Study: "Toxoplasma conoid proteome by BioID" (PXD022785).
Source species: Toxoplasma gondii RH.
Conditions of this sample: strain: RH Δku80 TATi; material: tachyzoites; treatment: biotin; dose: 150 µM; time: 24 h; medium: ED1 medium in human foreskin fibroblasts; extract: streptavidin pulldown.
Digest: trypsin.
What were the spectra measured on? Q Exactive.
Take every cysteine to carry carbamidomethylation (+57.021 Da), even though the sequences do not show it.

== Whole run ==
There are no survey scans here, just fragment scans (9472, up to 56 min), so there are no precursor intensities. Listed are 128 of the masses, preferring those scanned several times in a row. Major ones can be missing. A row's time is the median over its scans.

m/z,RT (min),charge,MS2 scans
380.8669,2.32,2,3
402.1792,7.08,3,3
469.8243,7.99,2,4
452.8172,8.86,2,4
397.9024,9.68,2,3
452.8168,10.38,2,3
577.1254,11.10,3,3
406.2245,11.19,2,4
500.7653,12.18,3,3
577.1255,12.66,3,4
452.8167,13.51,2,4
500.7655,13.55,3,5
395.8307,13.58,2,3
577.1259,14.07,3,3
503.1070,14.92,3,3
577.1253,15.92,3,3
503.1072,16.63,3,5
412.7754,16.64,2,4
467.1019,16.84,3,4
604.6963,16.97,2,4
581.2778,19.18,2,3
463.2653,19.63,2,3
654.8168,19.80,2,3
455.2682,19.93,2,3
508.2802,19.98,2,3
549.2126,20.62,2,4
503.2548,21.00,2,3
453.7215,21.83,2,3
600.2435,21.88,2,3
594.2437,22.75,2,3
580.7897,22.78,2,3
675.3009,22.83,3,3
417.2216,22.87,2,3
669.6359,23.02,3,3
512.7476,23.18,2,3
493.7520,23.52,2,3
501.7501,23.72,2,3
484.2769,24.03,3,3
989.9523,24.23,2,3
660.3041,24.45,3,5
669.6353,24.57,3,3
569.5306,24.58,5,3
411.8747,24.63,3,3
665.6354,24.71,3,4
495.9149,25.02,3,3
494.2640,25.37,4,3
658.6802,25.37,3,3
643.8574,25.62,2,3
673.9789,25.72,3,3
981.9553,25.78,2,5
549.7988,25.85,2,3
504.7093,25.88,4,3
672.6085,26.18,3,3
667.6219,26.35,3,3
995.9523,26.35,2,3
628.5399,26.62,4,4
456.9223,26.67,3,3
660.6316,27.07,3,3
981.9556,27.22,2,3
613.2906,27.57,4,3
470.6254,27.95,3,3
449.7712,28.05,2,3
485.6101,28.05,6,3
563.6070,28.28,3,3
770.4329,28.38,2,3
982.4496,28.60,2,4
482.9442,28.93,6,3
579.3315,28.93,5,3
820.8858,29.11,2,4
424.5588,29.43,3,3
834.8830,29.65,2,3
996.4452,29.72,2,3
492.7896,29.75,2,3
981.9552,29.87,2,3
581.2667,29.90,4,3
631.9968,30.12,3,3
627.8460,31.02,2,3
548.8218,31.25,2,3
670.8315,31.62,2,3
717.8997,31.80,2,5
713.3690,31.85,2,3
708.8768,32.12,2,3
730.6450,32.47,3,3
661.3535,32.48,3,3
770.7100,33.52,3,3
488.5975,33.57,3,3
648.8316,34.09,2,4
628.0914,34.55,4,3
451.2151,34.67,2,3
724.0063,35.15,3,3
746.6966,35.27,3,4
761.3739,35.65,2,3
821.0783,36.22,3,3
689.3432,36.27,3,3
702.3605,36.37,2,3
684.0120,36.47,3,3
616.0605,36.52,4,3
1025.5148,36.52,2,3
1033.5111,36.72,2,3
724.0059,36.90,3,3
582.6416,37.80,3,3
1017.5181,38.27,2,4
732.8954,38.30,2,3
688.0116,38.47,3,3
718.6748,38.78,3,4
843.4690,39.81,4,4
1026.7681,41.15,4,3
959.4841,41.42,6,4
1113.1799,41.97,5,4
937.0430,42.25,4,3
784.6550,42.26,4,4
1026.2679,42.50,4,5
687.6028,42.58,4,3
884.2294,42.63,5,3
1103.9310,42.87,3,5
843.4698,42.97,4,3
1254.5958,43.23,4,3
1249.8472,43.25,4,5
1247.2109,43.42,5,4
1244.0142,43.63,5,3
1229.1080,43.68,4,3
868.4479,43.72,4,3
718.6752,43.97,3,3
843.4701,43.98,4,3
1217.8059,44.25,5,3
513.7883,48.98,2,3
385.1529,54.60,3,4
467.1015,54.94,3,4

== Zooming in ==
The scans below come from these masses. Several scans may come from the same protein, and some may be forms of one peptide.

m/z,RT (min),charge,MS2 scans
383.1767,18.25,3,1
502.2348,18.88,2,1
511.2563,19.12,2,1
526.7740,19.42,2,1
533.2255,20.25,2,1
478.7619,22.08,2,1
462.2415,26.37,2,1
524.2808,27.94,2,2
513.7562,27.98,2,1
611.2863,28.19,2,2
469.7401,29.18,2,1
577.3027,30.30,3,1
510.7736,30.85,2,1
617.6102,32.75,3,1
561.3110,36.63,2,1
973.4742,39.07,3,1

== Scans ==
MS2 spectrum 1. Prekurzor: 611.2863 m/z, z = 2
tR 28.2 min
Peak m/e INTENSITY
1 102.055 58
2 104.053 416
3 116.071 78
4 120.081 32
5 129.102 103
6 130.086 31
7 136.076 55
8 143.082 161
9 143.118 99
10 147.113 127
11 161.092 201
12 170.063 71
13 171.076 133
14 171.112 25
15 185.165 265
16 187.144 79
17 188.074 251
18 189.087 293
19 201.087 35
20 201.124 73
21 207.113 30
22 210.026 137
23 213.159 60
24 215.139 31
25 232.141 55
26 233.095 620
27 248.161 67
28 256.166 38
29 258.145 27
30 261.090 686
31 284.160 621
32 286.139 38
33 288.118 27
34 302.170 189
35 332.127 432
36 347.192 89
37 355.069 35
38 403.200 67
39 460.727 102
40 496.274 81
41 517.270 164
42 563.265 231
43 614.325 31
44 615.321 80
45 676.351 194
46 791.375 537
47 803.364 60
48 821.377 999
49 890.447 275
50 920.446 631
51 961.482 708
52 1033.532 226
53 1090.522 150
Leading candidate: MEAVDISEAEK, probability 0.99
Peaks accounted for:
* 147.113 = y1 +K
* 347.192 = y3 +AE
* 563.265 = y5 +SE
* 676.351 = y6 +I
* 791.375 = y7 +D
* 890.447 = y8 +V
* 961.482 = y9 +A
* 1090.522 = y10 +E
* 261.090 = b2 +ME
* 332.127 = b3 +A
* 129.102 = y1-18
* 130.086 = y1-17
* 258.145 = y2-18
* 233.095 = a2
* 143.118 = int(AV-28)
* 171.112 = int(AV)
* 201.087 = int(EA)
* 201.124 = int(IS)
* 286.139 = int(AVD)
* 288.118 = int(SEA)
* 102.055 = immonium E
* 104.053 = immonium M

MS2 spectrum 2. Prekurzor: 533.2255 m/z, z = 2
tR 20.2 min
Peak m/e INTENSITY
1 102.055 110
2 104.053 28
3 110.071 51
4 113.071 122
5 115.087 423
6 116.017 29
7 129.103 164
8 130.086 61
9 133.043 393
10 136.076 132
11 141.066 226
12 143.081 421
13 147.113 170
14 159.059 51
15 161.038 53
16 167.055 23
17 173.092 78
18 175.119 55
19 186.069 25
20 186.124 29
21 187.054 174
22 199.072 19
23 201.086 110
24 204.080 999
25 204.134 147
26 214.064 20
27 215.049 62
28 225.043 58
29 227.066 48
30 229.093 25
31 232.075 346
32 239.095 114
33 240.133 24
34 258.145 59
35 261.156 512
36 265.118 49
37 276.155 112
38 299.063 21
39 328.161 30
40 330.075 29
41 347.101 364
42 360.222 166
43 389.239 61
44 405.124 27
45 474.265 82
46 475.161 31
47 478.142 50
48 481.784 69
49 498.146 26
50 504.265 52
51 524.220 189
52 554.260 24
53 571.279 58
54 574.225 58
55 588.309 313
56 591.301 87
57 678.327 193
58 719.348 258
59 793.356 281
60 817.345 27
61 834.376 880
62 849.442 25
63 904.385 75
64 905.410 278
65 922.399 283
Leading candidate: CADMNNVGGK, probability 0.99
Peaks accounted for:
* 147.113 = y1 +K
* 204.134 = y2 +G
* 261.156 = y3 +G
* 360.222 = y4 +V
* 474.265 = y5 +N
* 588.309 = y6 +N
* 719.348 = y7 +M
* 834.376 = y8 +D
* 905.410 = y9 +A
* 232.075 = b2 +CA
* 347.101 = b3 +D
* 478.142 = b4 +M
* 129.103 = y1-18
* 130.086 = y1-17
* 186.124 = y2-18
* 571.279 = y6-17
* 817.345 = y8-17
* 214.064 = b2-18
* 133.043 = a1
* 204.080 = a2
* 524.220 = parent-18^2
* 229.093 = int(NN)
* 328.161 = int(NNV)
* 475.161 = int(DMNN)
* 104.053 = immonium M
Probable second peptide in the scan: AAEDSSDIEK (2+), giving b2 143.081, y2 276.155, y3 389.239, y4 504.265, y5 591.301, y6 678.327, y7 793.356, y8 922.399

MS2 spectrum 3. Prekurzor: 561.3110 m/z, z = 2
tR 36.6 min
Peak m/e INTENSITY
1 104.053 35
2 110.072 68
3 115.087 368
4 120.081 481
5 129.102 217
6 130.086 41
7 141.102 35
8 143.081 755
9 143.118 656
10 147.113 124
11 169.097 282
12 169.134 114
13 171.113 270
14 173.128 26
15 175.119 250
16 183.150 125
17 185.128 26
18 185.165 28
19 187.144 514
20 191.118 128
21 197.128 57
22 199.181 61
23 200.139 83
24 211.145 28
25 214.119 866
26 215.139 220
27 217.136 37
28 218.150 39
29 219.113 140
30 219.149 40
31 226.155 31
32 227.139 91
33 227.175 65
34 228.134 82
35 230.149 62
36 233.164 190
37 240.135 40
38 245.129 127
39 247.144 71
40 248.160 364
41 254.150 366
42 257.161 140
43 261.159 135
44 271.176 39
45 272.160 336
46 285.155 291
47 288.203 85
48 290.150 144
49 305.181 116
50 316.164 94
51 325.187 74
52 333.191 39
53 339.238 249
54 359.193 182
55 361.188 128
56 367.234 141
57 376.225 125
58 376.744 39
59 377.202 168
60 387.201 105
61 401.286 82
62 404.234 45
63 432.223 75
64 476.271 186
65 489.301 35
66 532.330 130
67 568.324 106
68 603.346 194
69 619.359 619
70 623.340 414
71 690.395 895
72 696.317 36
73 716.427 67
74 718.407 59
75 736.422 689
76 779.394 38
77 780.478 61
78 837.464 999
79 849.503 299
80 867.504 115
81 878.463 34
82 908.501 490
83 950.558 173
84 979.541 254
Leading candidate: AAAAFASMLLR, probability 0.99
Peaks accounted for:
* 175.119 = y1 +R
* 288.203 = y2 +L
* 401.286 = y3 +L
* 532.330 = y4 +M
* 619.359 = y5 +S
* 690.395 = y6 +A
* 837.464 = y7 +F
* 908.501 = y8 +A
* 979.541 = y9 +A
* 143.081 = b2 +AA
* 214.119 = b3 +A
* 285.155 = b4 +A
* 432.223 = b5 +F
* 271.176 = y2-17
* 115.087 = a2
* 257.161 = a4
* 191.118 = int(AF-28)
* 199.181 = int(LL-28)
* 217.136 = int(ML-28)
* 219.113 = int(AF)
* 227.175 = int(LL)
* 245.129 = int(ML)
* 290.150 = int(AAF)
* 361.188 = int(AAAF)
* 104.053 = immonium M
* 120.081 = immonium F

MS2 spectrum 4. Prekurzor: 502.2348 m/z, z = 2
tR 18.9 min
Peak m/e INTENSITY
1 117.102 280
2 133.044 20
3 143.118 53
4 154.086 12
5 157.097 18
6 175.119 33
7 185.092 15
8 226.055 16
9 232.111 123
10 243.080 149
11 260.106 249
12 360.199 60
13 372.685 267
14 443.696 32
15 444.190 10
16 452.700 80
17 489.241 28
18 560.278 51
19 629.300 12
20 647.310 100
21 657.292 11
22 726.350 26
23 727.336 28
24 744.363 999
Leading candidate: VCPSAEGQR, probability 0.99
Peaks accounted for:
* 175.119 = y1 +R
* 360.199 = y3 +GQ
* 489.241 = y4 +E
* 560.278 = y5 +A
* 647.310 = y6 +S
* 744.363 = y7 +P
* 372.685 = y7^2
* 452.700 = y8^2 +C
* 260.106 = b2 +VC
* 444.190 = b4 +PS
* 629.300 = y6-18
* 726.350 = y7-18
* 727.336 = y7-17
* 443.696 = y8-18^2
* 232.111 = a2
* 157.097 = int(PS-28)
* 185.092 = int(PS)
* 133.044 = immonium C(cam)

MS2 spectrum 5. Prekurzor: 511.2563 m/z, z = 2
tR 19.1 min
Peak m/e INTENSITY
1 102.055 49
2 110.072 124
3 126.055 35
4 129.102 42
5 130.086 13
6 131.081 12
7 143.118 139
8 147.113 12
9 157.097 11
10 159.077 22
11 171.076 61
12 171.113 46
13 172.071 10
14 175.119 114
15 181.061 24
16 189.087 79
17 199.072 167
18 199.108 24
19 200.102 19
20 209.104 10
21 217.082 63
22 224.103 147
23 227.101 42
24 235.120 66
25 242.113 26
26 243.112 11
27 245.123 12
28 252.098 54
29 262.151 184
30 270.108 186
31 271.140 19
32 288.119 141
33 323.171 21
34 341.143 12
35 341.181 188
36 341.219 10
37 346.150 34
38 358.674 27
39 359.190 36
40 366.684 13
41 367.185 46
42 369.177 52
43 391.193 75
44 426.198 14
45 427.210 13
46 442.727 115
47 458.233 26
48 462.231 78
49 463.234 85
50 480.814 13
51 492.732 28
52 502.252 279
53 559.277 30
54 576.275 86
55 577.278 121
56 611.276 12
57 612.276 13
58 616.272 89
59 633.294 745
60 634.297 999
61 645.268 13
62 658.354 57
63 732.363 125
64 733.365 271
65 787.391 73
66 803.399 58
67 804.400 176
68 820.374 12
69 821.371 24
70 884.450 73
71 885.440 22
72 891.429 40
Leading candidate: HPEVTPADR, probability 0.99
Peaks accounted for:
* 175.119 = y1 +R
* 458.233 = y4 +PAD
* 559.277 = y5 +T
* 658.354 = y6 +V
* 787.391 = y7 +E
* 884.450 = y8 +P
* 442.727 = y8^2
* 235.120 = b2 +HP
* 463.234 = b4 +EV
* 732.363 = b7 +TPA
* 366.684 = b7^2
* 271.140 = y5-18^2
* 346.150 = b3-18
* 502.252 = parent-18^2
* 102.055 = immonium E
* 110.072 = immonium H

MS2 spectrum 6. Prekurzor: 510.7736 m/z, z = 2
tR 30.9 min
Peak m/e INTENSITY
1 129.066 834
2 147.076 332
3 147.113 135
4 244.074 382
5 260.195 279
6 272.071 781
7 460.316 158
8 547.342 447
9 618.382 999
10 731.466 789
Leading candidate: ECLASSILK, probability 0.99
Peaks accounted for:
* 147.113 = y1 +K
* 260.195 = y2 +L
* 460.316 = y4 +SI
* 547.342 = y5 +S
* 618.382 = y6 +A
* 731.466 = y7 +L
* 272.071 = b2-18

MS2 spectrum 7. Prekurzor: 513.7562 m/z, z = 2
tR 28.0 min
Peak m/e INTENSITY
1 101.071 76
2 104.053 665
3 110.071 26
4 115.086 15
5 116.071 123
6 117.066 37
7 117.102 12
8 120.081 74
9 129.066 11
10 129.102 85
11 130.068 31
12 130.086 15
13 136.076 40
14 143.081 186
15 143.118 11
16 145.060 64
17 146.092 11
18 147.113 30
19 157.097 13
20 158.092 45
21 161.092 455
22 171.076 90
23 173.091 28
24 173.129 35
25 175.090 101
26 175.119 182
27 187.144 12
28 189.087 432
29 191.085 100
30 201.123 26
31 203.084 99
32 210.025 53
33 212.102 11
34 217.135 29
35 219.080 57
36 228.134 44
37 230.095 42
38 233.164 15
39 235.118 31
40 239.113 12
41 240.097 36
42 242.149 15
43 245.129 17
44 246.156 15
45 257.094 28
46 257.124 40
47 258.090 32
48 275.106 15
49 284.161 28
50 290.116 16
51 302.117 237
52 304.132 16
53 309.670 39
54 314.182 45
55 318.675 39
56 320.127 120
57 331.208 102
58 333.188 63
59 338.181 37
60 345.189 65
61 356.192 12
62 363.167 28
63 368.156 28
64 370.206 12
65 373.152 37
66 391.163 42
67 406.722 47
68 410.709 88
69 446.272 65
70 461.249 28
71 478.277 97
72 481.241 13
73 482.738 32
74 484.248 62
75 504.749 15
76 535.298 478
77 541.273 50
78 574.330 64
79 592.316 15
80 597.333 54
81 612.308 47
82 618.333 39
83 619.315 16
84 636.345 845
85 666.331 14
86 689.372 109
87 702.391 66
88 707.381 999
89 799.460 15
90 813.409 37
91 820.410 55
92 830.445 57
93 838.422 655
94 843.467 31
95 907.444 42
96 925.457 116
Leading candidate: TSMATGFGVR, probability 0.99
Peaks accounted for:
* 175.119 = y1 +R
* 331.208 = y3 +GV
* 478.277 = y4 +F
* 535.298 = y5 +G
* 636.345 = y6 +T
* 318.675 = y6^2
* 707.381 = y7 +A
* 838.422 = y8 +M
* 925.457 = y9 +S
* 189.087 = b2 +TS
* 320.127 = b3 +M
* 391.163 = b4 +A
* 158.092 = y1-17
* 314.182 = y3-17
* 461.249 = y4-17
* 618.333 = y6-18
* 619.315 = y6-17
* 309.670 = y6-18^2
* 689.372 = y7-18
* 345.189 = y7-18^2
* 820.410 = y8-18
* 410.709 = y8-18^2
* 907.444 = y9-18
* 171.076 = b2-18
* 302.117 = b3-18
* 373.152 = b4-18
* 161.092 = a2
* 363.167 = a4
* 504.749 = parent-18^2
* 129.102 = int(GV-28)
* 157.097 = int(GV)
* 173.091 = int(AT)
* 175.090 = int(MA-28)
* 191.085 = int(SM-28)
* 203.084 = int(MA)
* 219.080 = int(SM)
* 290.116 = int(SMA)
* 304.132 = int(MAT)
* 104.053 = immonium M
* 120.081 = immonium F
Probable second peptide in the scan: VQQQIIQQQLSAR (3+), giving b2 228.134, y2 246.156, y3 333.188, b3 356.192, y4 446.272, b4 484.248, y5 574.330, b5 597.333, y6 702.391, y7 830.445

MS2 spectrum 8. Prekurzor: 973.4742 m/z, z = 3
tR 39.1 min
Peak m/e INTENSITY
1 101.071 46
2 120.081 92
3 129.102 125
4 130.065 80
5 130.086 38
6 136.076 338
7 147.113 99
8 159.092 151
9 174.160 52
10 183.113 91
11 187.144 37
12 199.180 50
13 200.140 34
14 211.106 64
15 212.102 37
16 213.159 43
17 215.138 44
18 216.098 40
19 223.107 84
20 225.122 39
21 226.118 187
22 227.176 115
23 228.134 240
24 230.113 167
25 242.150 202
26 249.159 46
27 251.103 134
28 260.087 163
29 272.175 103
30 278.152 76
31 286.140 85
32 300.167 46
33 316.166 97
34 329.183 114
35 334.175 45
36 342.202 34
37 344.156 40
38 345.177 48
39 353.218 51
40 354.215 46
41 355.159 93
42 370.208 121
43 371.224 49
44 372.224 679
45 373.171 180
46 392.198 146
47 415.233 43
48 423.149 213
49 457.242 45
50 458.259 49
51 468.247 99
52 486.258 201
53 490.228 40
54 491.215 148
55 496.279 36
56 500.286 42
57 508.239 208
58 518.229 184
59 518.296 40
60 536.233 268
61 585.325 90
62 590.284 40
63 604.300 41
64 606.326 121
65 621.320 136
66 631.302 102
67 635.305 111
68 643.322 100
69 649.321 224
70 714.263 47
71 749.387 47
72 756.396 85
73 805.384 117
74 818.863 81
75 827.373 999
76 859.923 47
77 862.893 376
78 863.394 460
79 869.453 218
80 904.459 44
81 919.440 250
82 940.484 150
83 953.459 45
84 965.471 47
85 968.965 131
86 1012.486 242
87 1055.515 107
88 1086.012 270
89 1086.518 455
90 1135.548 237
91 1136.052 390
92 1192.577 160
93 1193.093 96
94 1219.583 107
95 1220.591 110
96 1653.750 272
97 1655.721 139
Leading candidate: YSGDLIVFSVLAPGCFHDAPNASQPQK, probability 0.99
Peaks accounted for:
* 147.113 = y1 +K
* 372.224 = y3 +PQ
* 500.286 = y4 +Q
* 869.453 = y8
* 940.484 = y9 +A
* 1055.515 = y10 +D
* 1192.577 = y11 +H
* 1653.750 = y15
* 827.373 = y15^2
* 862.893 = y16^2 +A
* 919.440 = y17^2 +L
* 968.965 = y18^2 +V
* 1012.486 = y19^2 +S
* 1086.012 = y20^2 +F
* 1135.548 = y21^2 +V
* 251.103 = b2 +YS
* 423.149 = b4 +GD
* 536.233 = b5 +L
* 649.321 = b6 +I
* 129.102 = y1-18
* 130.086 = y1-17
* 354.215 = y3-18
* 818.863 = y15-17^2
* 518.229 = b5-18
* 631.302 = b6-18
* 223.107 = a2
* 508.239 = a5
* 621.320 = a6
* 199.180 = int(LI-28)
* 212.102 = int(PN)
* 213.159 = int(IV)
* 216.098 = int(SQ)
* 226.118 = int(QP)
* 227.176 = int(LI)
* 260.087 = int(SGD)
* 286.140 = int(GDL)
* 316.166 = int(VFS-18)
* 334.175 = int(VFS)
* 342.202 = int(DLI)
* 373.171 = int(SGDL)
* 714.263 = int(PGCFHD)
* 101.071 = immonium Q
* 120.081 = immonium F
* 136.076 = immonium Y
* 863.394 = y16^2+i
* 1086.518 = y20^2+i
* 1136.052 = y21^2+i

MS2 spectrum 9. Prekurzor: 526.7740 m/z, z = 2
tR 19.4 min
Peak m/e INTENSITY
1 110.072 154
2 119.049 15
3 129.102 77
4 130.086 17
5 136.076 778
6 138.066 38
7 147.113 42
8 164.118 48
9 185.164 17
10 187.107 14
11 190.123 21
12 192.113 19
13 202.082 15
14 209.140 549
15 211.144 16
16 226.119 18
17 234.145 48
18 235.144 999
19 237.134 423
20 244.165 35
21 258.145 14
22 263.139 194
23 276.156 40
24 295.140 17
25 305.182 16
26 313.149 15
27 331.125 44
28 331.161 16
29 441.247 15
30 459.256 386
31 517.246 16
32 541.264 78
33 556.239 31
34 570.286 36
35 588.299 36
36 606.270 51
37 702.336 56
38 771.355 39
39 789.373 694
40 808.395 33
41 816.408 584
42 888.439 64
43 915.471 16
Leading candidate: HVPLTNDEK, probability 0.98
Peaks accounted for:
* 147.113 = y1 +K
* 276.156 = y2 +E
* 606.270 = y5 +TND
* 816.408 = y7 +PL
* 915.471 = y8 +V
* 237.134 = b2 +HV
* 129.102 = y1-18
* 130.086 = y1-17
* 258.145 = y2-18
* 702.336 = y6-17
* 209.140 = a2
* 331.125 = int(TND)
* 541.264 = int(PLTND)
* 110.072 = immonium H

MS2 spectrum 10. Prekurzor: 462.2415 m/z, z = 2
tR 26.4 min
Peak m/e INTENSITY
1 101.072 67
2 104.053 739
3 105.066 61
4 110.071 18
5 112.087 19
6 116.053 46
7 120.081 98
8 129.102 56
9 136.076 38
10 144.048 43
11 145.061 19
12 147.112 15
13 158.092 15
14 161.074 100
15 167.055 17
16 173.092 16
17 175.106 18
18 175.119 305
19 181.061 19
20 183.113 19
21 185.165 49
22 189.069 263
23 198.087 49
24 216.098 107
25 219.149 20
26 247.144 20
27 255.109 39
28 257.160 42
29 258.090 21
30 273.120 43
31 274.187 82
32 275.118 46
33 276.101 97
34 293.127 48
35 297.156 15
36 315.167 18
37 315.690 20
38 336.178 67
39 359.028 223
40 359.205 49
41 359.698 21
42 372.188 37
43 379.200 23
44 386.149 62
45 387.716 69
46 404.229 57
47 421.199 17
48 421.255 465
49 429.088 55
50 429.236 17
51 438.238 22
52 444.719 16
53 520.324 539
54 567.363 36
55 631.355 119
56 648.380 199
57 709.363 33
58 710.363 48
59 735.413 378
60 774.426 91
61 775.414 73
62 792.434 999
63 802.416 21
Leading candidate: MGSQVFVR, probability 0.99
Peaks accounted for:
* 175.119 = y1 +R
* 274.187 = y2 +V
* 421.255 = y3 +F
* 520.324 = y4 +V
* 648.380 = y5 +Q
* 735.413 = y6 +S
* 792.434 = y7 +G
* 189.069 = b2 +MG
* 276.101 = b3 +S
* 158.092 = y1-17
* 257.160 = y2-17
* 404.229 = y3-17
* 631.355 = y5-17
* 359.205 = y6-18^2
* 359.698 = y6-17^2
* 774.426 = y7-18
* 775.414 = y7-17
* 387.716 = y7-18^2
* 258.090 = b3-18
* 386.149 = b4-18
* 161.074 = a2
* 145.061 = int(GS)
* 198.087 = int(SQ-18)
* 216.098 = int(SQ)
* 219.149 = int(VF-28)
* 247.144 = int(VF)
* 255.109 = int(GSQ-18)
* 273.120 = int(GSQ)
* 297.156 = int(SQV-18)
* 315.167 = int(SQV)
* 372.188 = int(GSQV)
* 101.072 = immonium Q
* 104.053 = immonium M
* 112.087 = immonium R-17
* 120.081 = immonium F

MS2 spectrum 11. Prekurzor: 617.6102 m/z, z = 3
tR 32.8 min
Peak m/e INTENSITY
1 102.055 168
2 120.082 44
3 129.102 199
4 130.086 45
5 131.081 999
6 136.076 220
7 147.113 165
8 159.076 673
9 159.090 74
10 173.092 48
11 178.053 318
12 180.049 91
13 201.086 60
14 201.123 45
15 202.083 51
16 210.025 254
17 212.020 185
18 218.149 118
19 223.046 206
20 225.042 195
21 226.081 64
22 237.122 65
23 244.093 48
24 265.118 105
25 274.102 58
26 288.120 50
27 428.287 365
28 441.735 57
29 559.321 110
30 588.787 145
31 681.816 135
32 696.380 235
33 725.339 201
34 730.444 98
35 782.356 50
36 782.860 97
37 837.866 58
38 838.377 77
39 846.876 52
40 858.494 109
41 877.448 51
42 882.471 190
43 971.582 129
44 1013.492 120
Leading candidate: SAENSGEYMWHMPLAK, probability 0.99
Peaks accounted for:
* 147.113 = y1 +K
* 218.149 = y2 +A
* 428.287 = y4 +PL
* 559.321 = y5 +M
* 696.380 = y6 +H
* 882.471 = y7 +W
* 441.735 = y7^2
* 1013.492 = y8 +M
* 588.787 = y9^2 +Y
* 681.816 = y11^2 +GE
* 725.339 = y12^2 +S
* 782.356 = y13^2 +N
* 846.876 = y14^2 +E
* 159.076 = b2 +SA
* 288.120 = b3 +E
* 129.102 = y1-18
* 130.086 = y1-17
* 201.123 = y2-17
* 837.866 = y14-18^2
* 838.377 = y14-17^2
* 131.081 = a2
* 173.092 = int(AE-28)
* 201.086 = int(AE)
* 202.083 = int(NS)
* 226.081 = int(EN-18)
* 244.093 = int(EN)
* 274.102 = int(SGE)
* 102.055 = immonium E
* 136.076 = immonium Y
* 159.090 = immonium W

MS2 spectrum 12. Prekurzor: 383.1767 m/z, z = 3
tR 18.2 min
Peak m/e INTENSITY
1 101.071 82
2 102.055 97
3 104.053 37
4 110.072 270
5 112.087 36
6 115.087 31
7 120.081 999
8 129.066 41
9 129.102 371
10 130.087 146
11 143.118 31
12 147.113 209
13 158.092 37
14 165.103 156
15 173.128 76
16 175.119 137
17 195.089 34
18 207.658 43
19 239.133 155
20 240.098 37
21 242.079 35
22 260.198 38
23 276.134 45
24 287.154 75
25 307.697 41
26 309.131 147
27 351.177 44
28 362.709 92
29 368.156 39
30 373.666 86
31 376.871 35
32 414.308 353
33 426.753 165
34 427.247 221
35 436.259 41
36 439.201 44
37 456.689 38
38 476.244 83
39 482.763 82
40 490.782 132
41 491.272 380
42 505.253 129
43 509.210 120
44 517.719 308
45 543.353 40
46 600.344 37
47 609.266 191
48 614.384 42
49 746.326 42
Leading candidate: LSSNHSEMSR, probability 0.70
Peaks accounted for:
* 175.119 = y1 +R
* 609.266 = y5
* 746.326 = y6 +H
* 373.666 = y6^2
* 517.719 = y9^2 +SSN
* 158.092 = y1-17
* 509.210 = y9-17^2
* 173.128 = a2
* 102.055 = immonium E
* 104.053 = immonium M
* 110.072 = immonium H
* 112.087 = immonium R-17

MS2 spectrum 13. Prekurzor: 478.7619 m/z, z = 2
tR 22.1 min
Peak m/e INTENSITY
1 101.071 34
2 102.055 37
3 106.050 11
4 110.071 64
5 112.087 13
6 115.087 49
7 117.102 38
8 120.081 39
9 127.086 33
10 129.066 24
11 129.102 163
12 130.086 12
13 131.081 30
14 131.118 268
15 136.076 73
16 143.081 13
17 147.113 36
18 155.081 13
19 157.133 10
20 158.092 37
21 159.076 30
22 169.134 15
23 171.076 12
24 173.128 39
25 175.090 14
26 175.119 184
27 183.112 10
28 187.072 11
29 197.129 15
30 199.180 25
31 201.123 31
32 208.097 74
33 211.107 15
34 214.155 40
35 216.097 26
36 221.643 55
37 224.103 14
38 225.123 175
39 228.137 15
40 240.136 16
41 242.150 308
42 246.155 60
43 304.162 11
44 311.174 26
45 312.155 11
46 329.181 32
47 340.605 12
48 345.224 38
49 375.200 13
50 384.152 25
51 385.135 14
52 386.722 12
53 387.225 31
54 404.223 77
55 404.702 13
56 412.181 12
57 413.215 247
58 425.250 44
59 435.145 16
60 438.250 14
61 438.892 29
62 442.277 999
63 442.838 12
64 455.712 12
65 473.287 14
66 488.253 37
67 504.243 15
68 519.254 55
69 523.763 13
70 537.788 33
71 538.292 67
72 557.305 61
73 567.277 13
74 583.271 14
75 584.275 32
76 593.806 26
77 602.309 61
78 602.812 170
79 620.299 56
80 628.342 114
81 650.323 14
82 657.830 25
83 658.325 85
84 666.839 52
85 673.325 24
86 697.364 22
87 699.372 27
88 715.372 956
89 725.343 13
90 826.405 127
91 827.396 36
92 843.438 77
Leading candidate: IQSADPVAR, probability 0.99
Peaks accounted for:
* 175.119 = y1 +R
* 246.155 = y2 +A
* 345.224 = y3 +V
* 442.277 = y4 +P
* 221.643 = y4^2
* 557.305 = y5 +D
* 628.342 = y6 +A
* 715.372 = y7 +S
* 843.438 = y8 +Q
* 242.150 = b2 +IQ
* 329.181 = b3 +S
* 158.092 = y1-17
* 425.250 = y4-17
* 697.364 = y7-18
* 826.405 = y8-17
* 413.215 = y8-18^2
* 225.123 = b2-17
* 311.174 = b3-18
* 312.155 = b3-17
* 214.155 = a2
* 131.081 = int(SA-28)
* 159.076 = int(SA)
* 169.134 = int(PV-28)
* 187.072 = int(AD)
* 197.129 = int(PV)
* 216.097 = int(QS)
* 101.071 = immonium Q
* 112.087 = immonium R-17

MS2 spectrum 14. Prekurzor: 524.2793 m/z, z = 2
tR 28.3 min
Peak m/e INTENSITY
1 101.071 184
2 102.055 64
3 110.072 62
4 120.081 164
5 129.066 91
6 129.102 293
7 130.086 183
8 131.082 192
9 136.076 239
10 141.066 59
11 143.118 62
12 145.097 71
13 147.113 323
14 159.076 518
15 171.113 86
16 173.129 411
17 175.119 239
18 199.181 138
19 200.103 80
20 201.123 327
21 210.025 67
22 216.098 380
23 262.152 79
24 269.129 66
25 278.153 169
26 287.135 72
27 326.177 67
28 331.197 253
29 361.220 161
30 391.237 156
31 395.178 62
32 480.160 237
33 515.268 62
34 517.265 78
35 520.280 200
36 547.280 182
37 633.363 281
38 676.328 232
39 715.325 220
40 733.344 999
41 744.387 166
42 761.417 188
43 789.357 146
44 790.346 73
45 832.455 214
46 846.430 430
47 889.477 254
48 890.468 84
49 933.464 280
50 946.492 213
Leading candidate: TGGAQIELMK, probability 0.99
Peaks accounted for:
* 147.113 = y1 +K
* 278.153 = y2 +M
* 391.237 = y3 +L
* 520.280 = y4 +E
* 633.363 = y5 +I
* 761.417 = y6 +Q
* 832.455 = y7 +A
* 889.477 = y8 +G
* 159.076 = b2 +TG
* 216.098 = b3 +G
* 287.135 = b4 +A
* 129.102 = y1-18
* 130.086 = y1-17
* 141.066 = b2-18
* 131.082 = a2
* 515.268 = parent-18^2
* 101.071 = immonium Q
* 102.055 = immonium E
Probable second peptide in the scan: LSLGEADVSR (2+), giving y1 175.119, b2 201.123, y2 262.152, y3 361.220, y5 547.280, y6 676.328, y7 733.344, y8 846.430, y9 933.464

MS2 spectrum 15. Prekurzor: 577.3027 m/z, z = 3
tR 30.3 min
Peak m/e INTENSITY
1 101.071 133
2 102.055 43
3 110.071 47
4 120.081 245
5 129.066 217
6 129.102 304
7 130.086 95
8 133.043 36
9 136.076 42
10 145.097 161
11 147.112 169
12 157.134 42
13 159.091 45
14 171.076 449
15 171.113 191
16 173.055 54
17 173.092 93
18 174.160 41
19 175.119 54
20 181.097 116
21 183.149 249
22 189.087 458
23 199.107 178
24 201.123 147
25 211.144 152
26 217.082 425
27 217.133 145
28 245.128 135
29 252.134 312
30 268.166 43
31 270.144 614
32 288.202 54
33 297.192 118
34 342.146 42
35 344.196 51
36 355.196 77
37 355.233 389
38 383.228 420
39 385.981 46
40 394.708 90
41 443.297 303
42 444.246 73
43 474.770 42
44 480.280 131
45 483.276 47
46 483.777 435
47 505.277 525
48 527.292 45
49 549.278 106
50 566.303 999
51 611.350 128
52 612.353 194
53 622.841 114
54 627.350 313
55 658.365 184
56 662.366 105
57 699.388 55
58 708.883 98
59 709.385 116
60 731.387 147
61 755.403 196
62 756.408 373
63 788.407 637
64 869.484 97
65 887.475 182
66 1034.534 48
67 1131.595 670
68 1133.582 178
Leading candidate: TDPTAIPFVGCQPAKK, probability 0.99
Peaks accounted for:
* 147.112 = y1 +K
* 443.297 = y4 +PAK
* 731.387 = y6 +CQ
* 788.407 = y7 +G
* 394.708 = y7^2
* 887.475 = y8 +V
* 444.246 = y8^2
* 1131.595 = y10 +PF
* 566.303 = y10^2
* 622.841 = y11^2 +I
* 658.365 = y12^2 +A
* 708.883 = y13^2 +T
* 505.277 = y14^3 +P
* 217.082 = b2 +TD
* 129.102 = y1-18
* 130.086 = y1-17
* 189.087 = a2
* 252.134 = int(PTA-18)
* 270.144 = int(PTA)
* 297.192 = int(PAK)
* 344.196 = int(PFV)
* 383.228 = int(PTAI)
* 480.280 = int(PTAIP)
* 627.350 = int(PTAIPF)
* 101.071 = immonium Q
* 120.081 = immonium F
* 133.043 = immonium C(cam)
* 709.385 = y13^2+i

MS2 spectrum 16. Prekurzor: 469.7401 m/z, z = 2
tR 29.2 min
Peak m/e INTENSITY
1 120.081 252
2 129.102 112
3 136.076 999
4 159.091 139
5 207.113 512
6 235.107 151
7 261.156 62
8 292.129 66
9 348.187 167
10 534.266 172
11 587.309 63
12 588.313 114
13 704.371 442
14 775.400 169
Leading candidate: YAGLWSNK, probability 0.99
Peaks accounted for:
* 261.156 = y2 +NK
* 348.187 = y3 +S
* 534.266 = y4 +W
* 704.371 = y6 +GL
* 775.400 = y7 +A
* 235.107 = b2 +YA
* 292.129 = b3 +G
* 129.102 = y1-18
* 207.113 = a2
* 136.076 = immonium Y
* 159.091 = immonium W

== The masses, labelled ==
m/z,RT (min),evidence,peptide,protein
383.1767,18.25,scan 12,LSSNHSEMSR (uncertain),"Leucyl aminopeptidase LAP (A0A125YKM7), if the peptide is right"
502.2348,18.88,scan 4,VCPSAEGQR,Leucyl aminopeptidase LAP (A0A125YKM7)
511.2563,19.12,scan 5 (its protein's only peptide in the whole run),HPEVTPADR,Flap endonuclease 1 (B6KHT0) (rests on one peptide)
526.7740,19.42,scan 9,HVPLTNDEK,DNA-directed RNA polymerase II RPB5 (B9PN94)
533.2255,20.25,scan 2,CADMNNVGGK,Leucyl aminopeptidase LAP (A0A125YKM7)
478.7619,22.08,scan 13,IQSADPVAR,DNA-directed RNA polymerase II RPB5 (B9PN94)
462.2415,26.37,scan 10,MGSQVFVR,Leucyl aminopeptidase LAP (A0A125YKM7)
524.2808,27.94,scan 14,TGGAQIELMK,Leucyl aminopeptidase LAP (A0A125YKM7)
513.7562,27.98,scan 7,TSMATGFGVR,Leucyl aminopeptidase LAP (A0A125YKM7)
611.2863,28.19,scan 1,MEAVDISEAEK,Leucyl aminopeptidase LAP (A0A125YKM7)
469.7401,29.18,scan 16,YAGLWSNK,Leucyl aminopeptidase LAP (A0A125YKM7)
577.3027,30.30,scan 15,TDPTAIPFVGCQPAKK,Leucyl aminopeptidase LAP (A0A125YKM7)
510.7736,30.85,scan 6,ECLASSILK,Leucyl aminopeptidase LAP (A0A125YKM7)
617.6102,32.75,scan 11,SAENSGEYMWHMPLAK,Leucyl aminopeptidase LAP (A0A125YKM7)
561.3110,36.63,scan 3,AAAAFASMLLR,Leucyl aminopeptidase LAP (A0A125YKM7)
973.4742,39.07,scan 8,YSGDLIVFSVLAPGCFHDAPNASQPQK,Leucyl aminopeptidase LAP (A0A125YKM7)

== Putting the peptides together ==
- Scans 1, 2, 3, 4, 6, 7, 8, 10, 11, 14, 15 and 16: 12 peptides of Leucyl aminopeptidase LAP (TGVEG_290670, A0A125YKM7). These scans cover residues 231-246, 249-286, 320-327, 358-368, 387-395, 558-567, 670-702, 712-721 and 756-765 of its 781 residues. Scan 12 may belong here too.
- Scans 9 and 13: 2 peptides of DNA-directed RNA polymerase II RPB5 (BN1205_090710, B9PN94). These scans cover residues 143-151 and 168-176 of its 205 residues.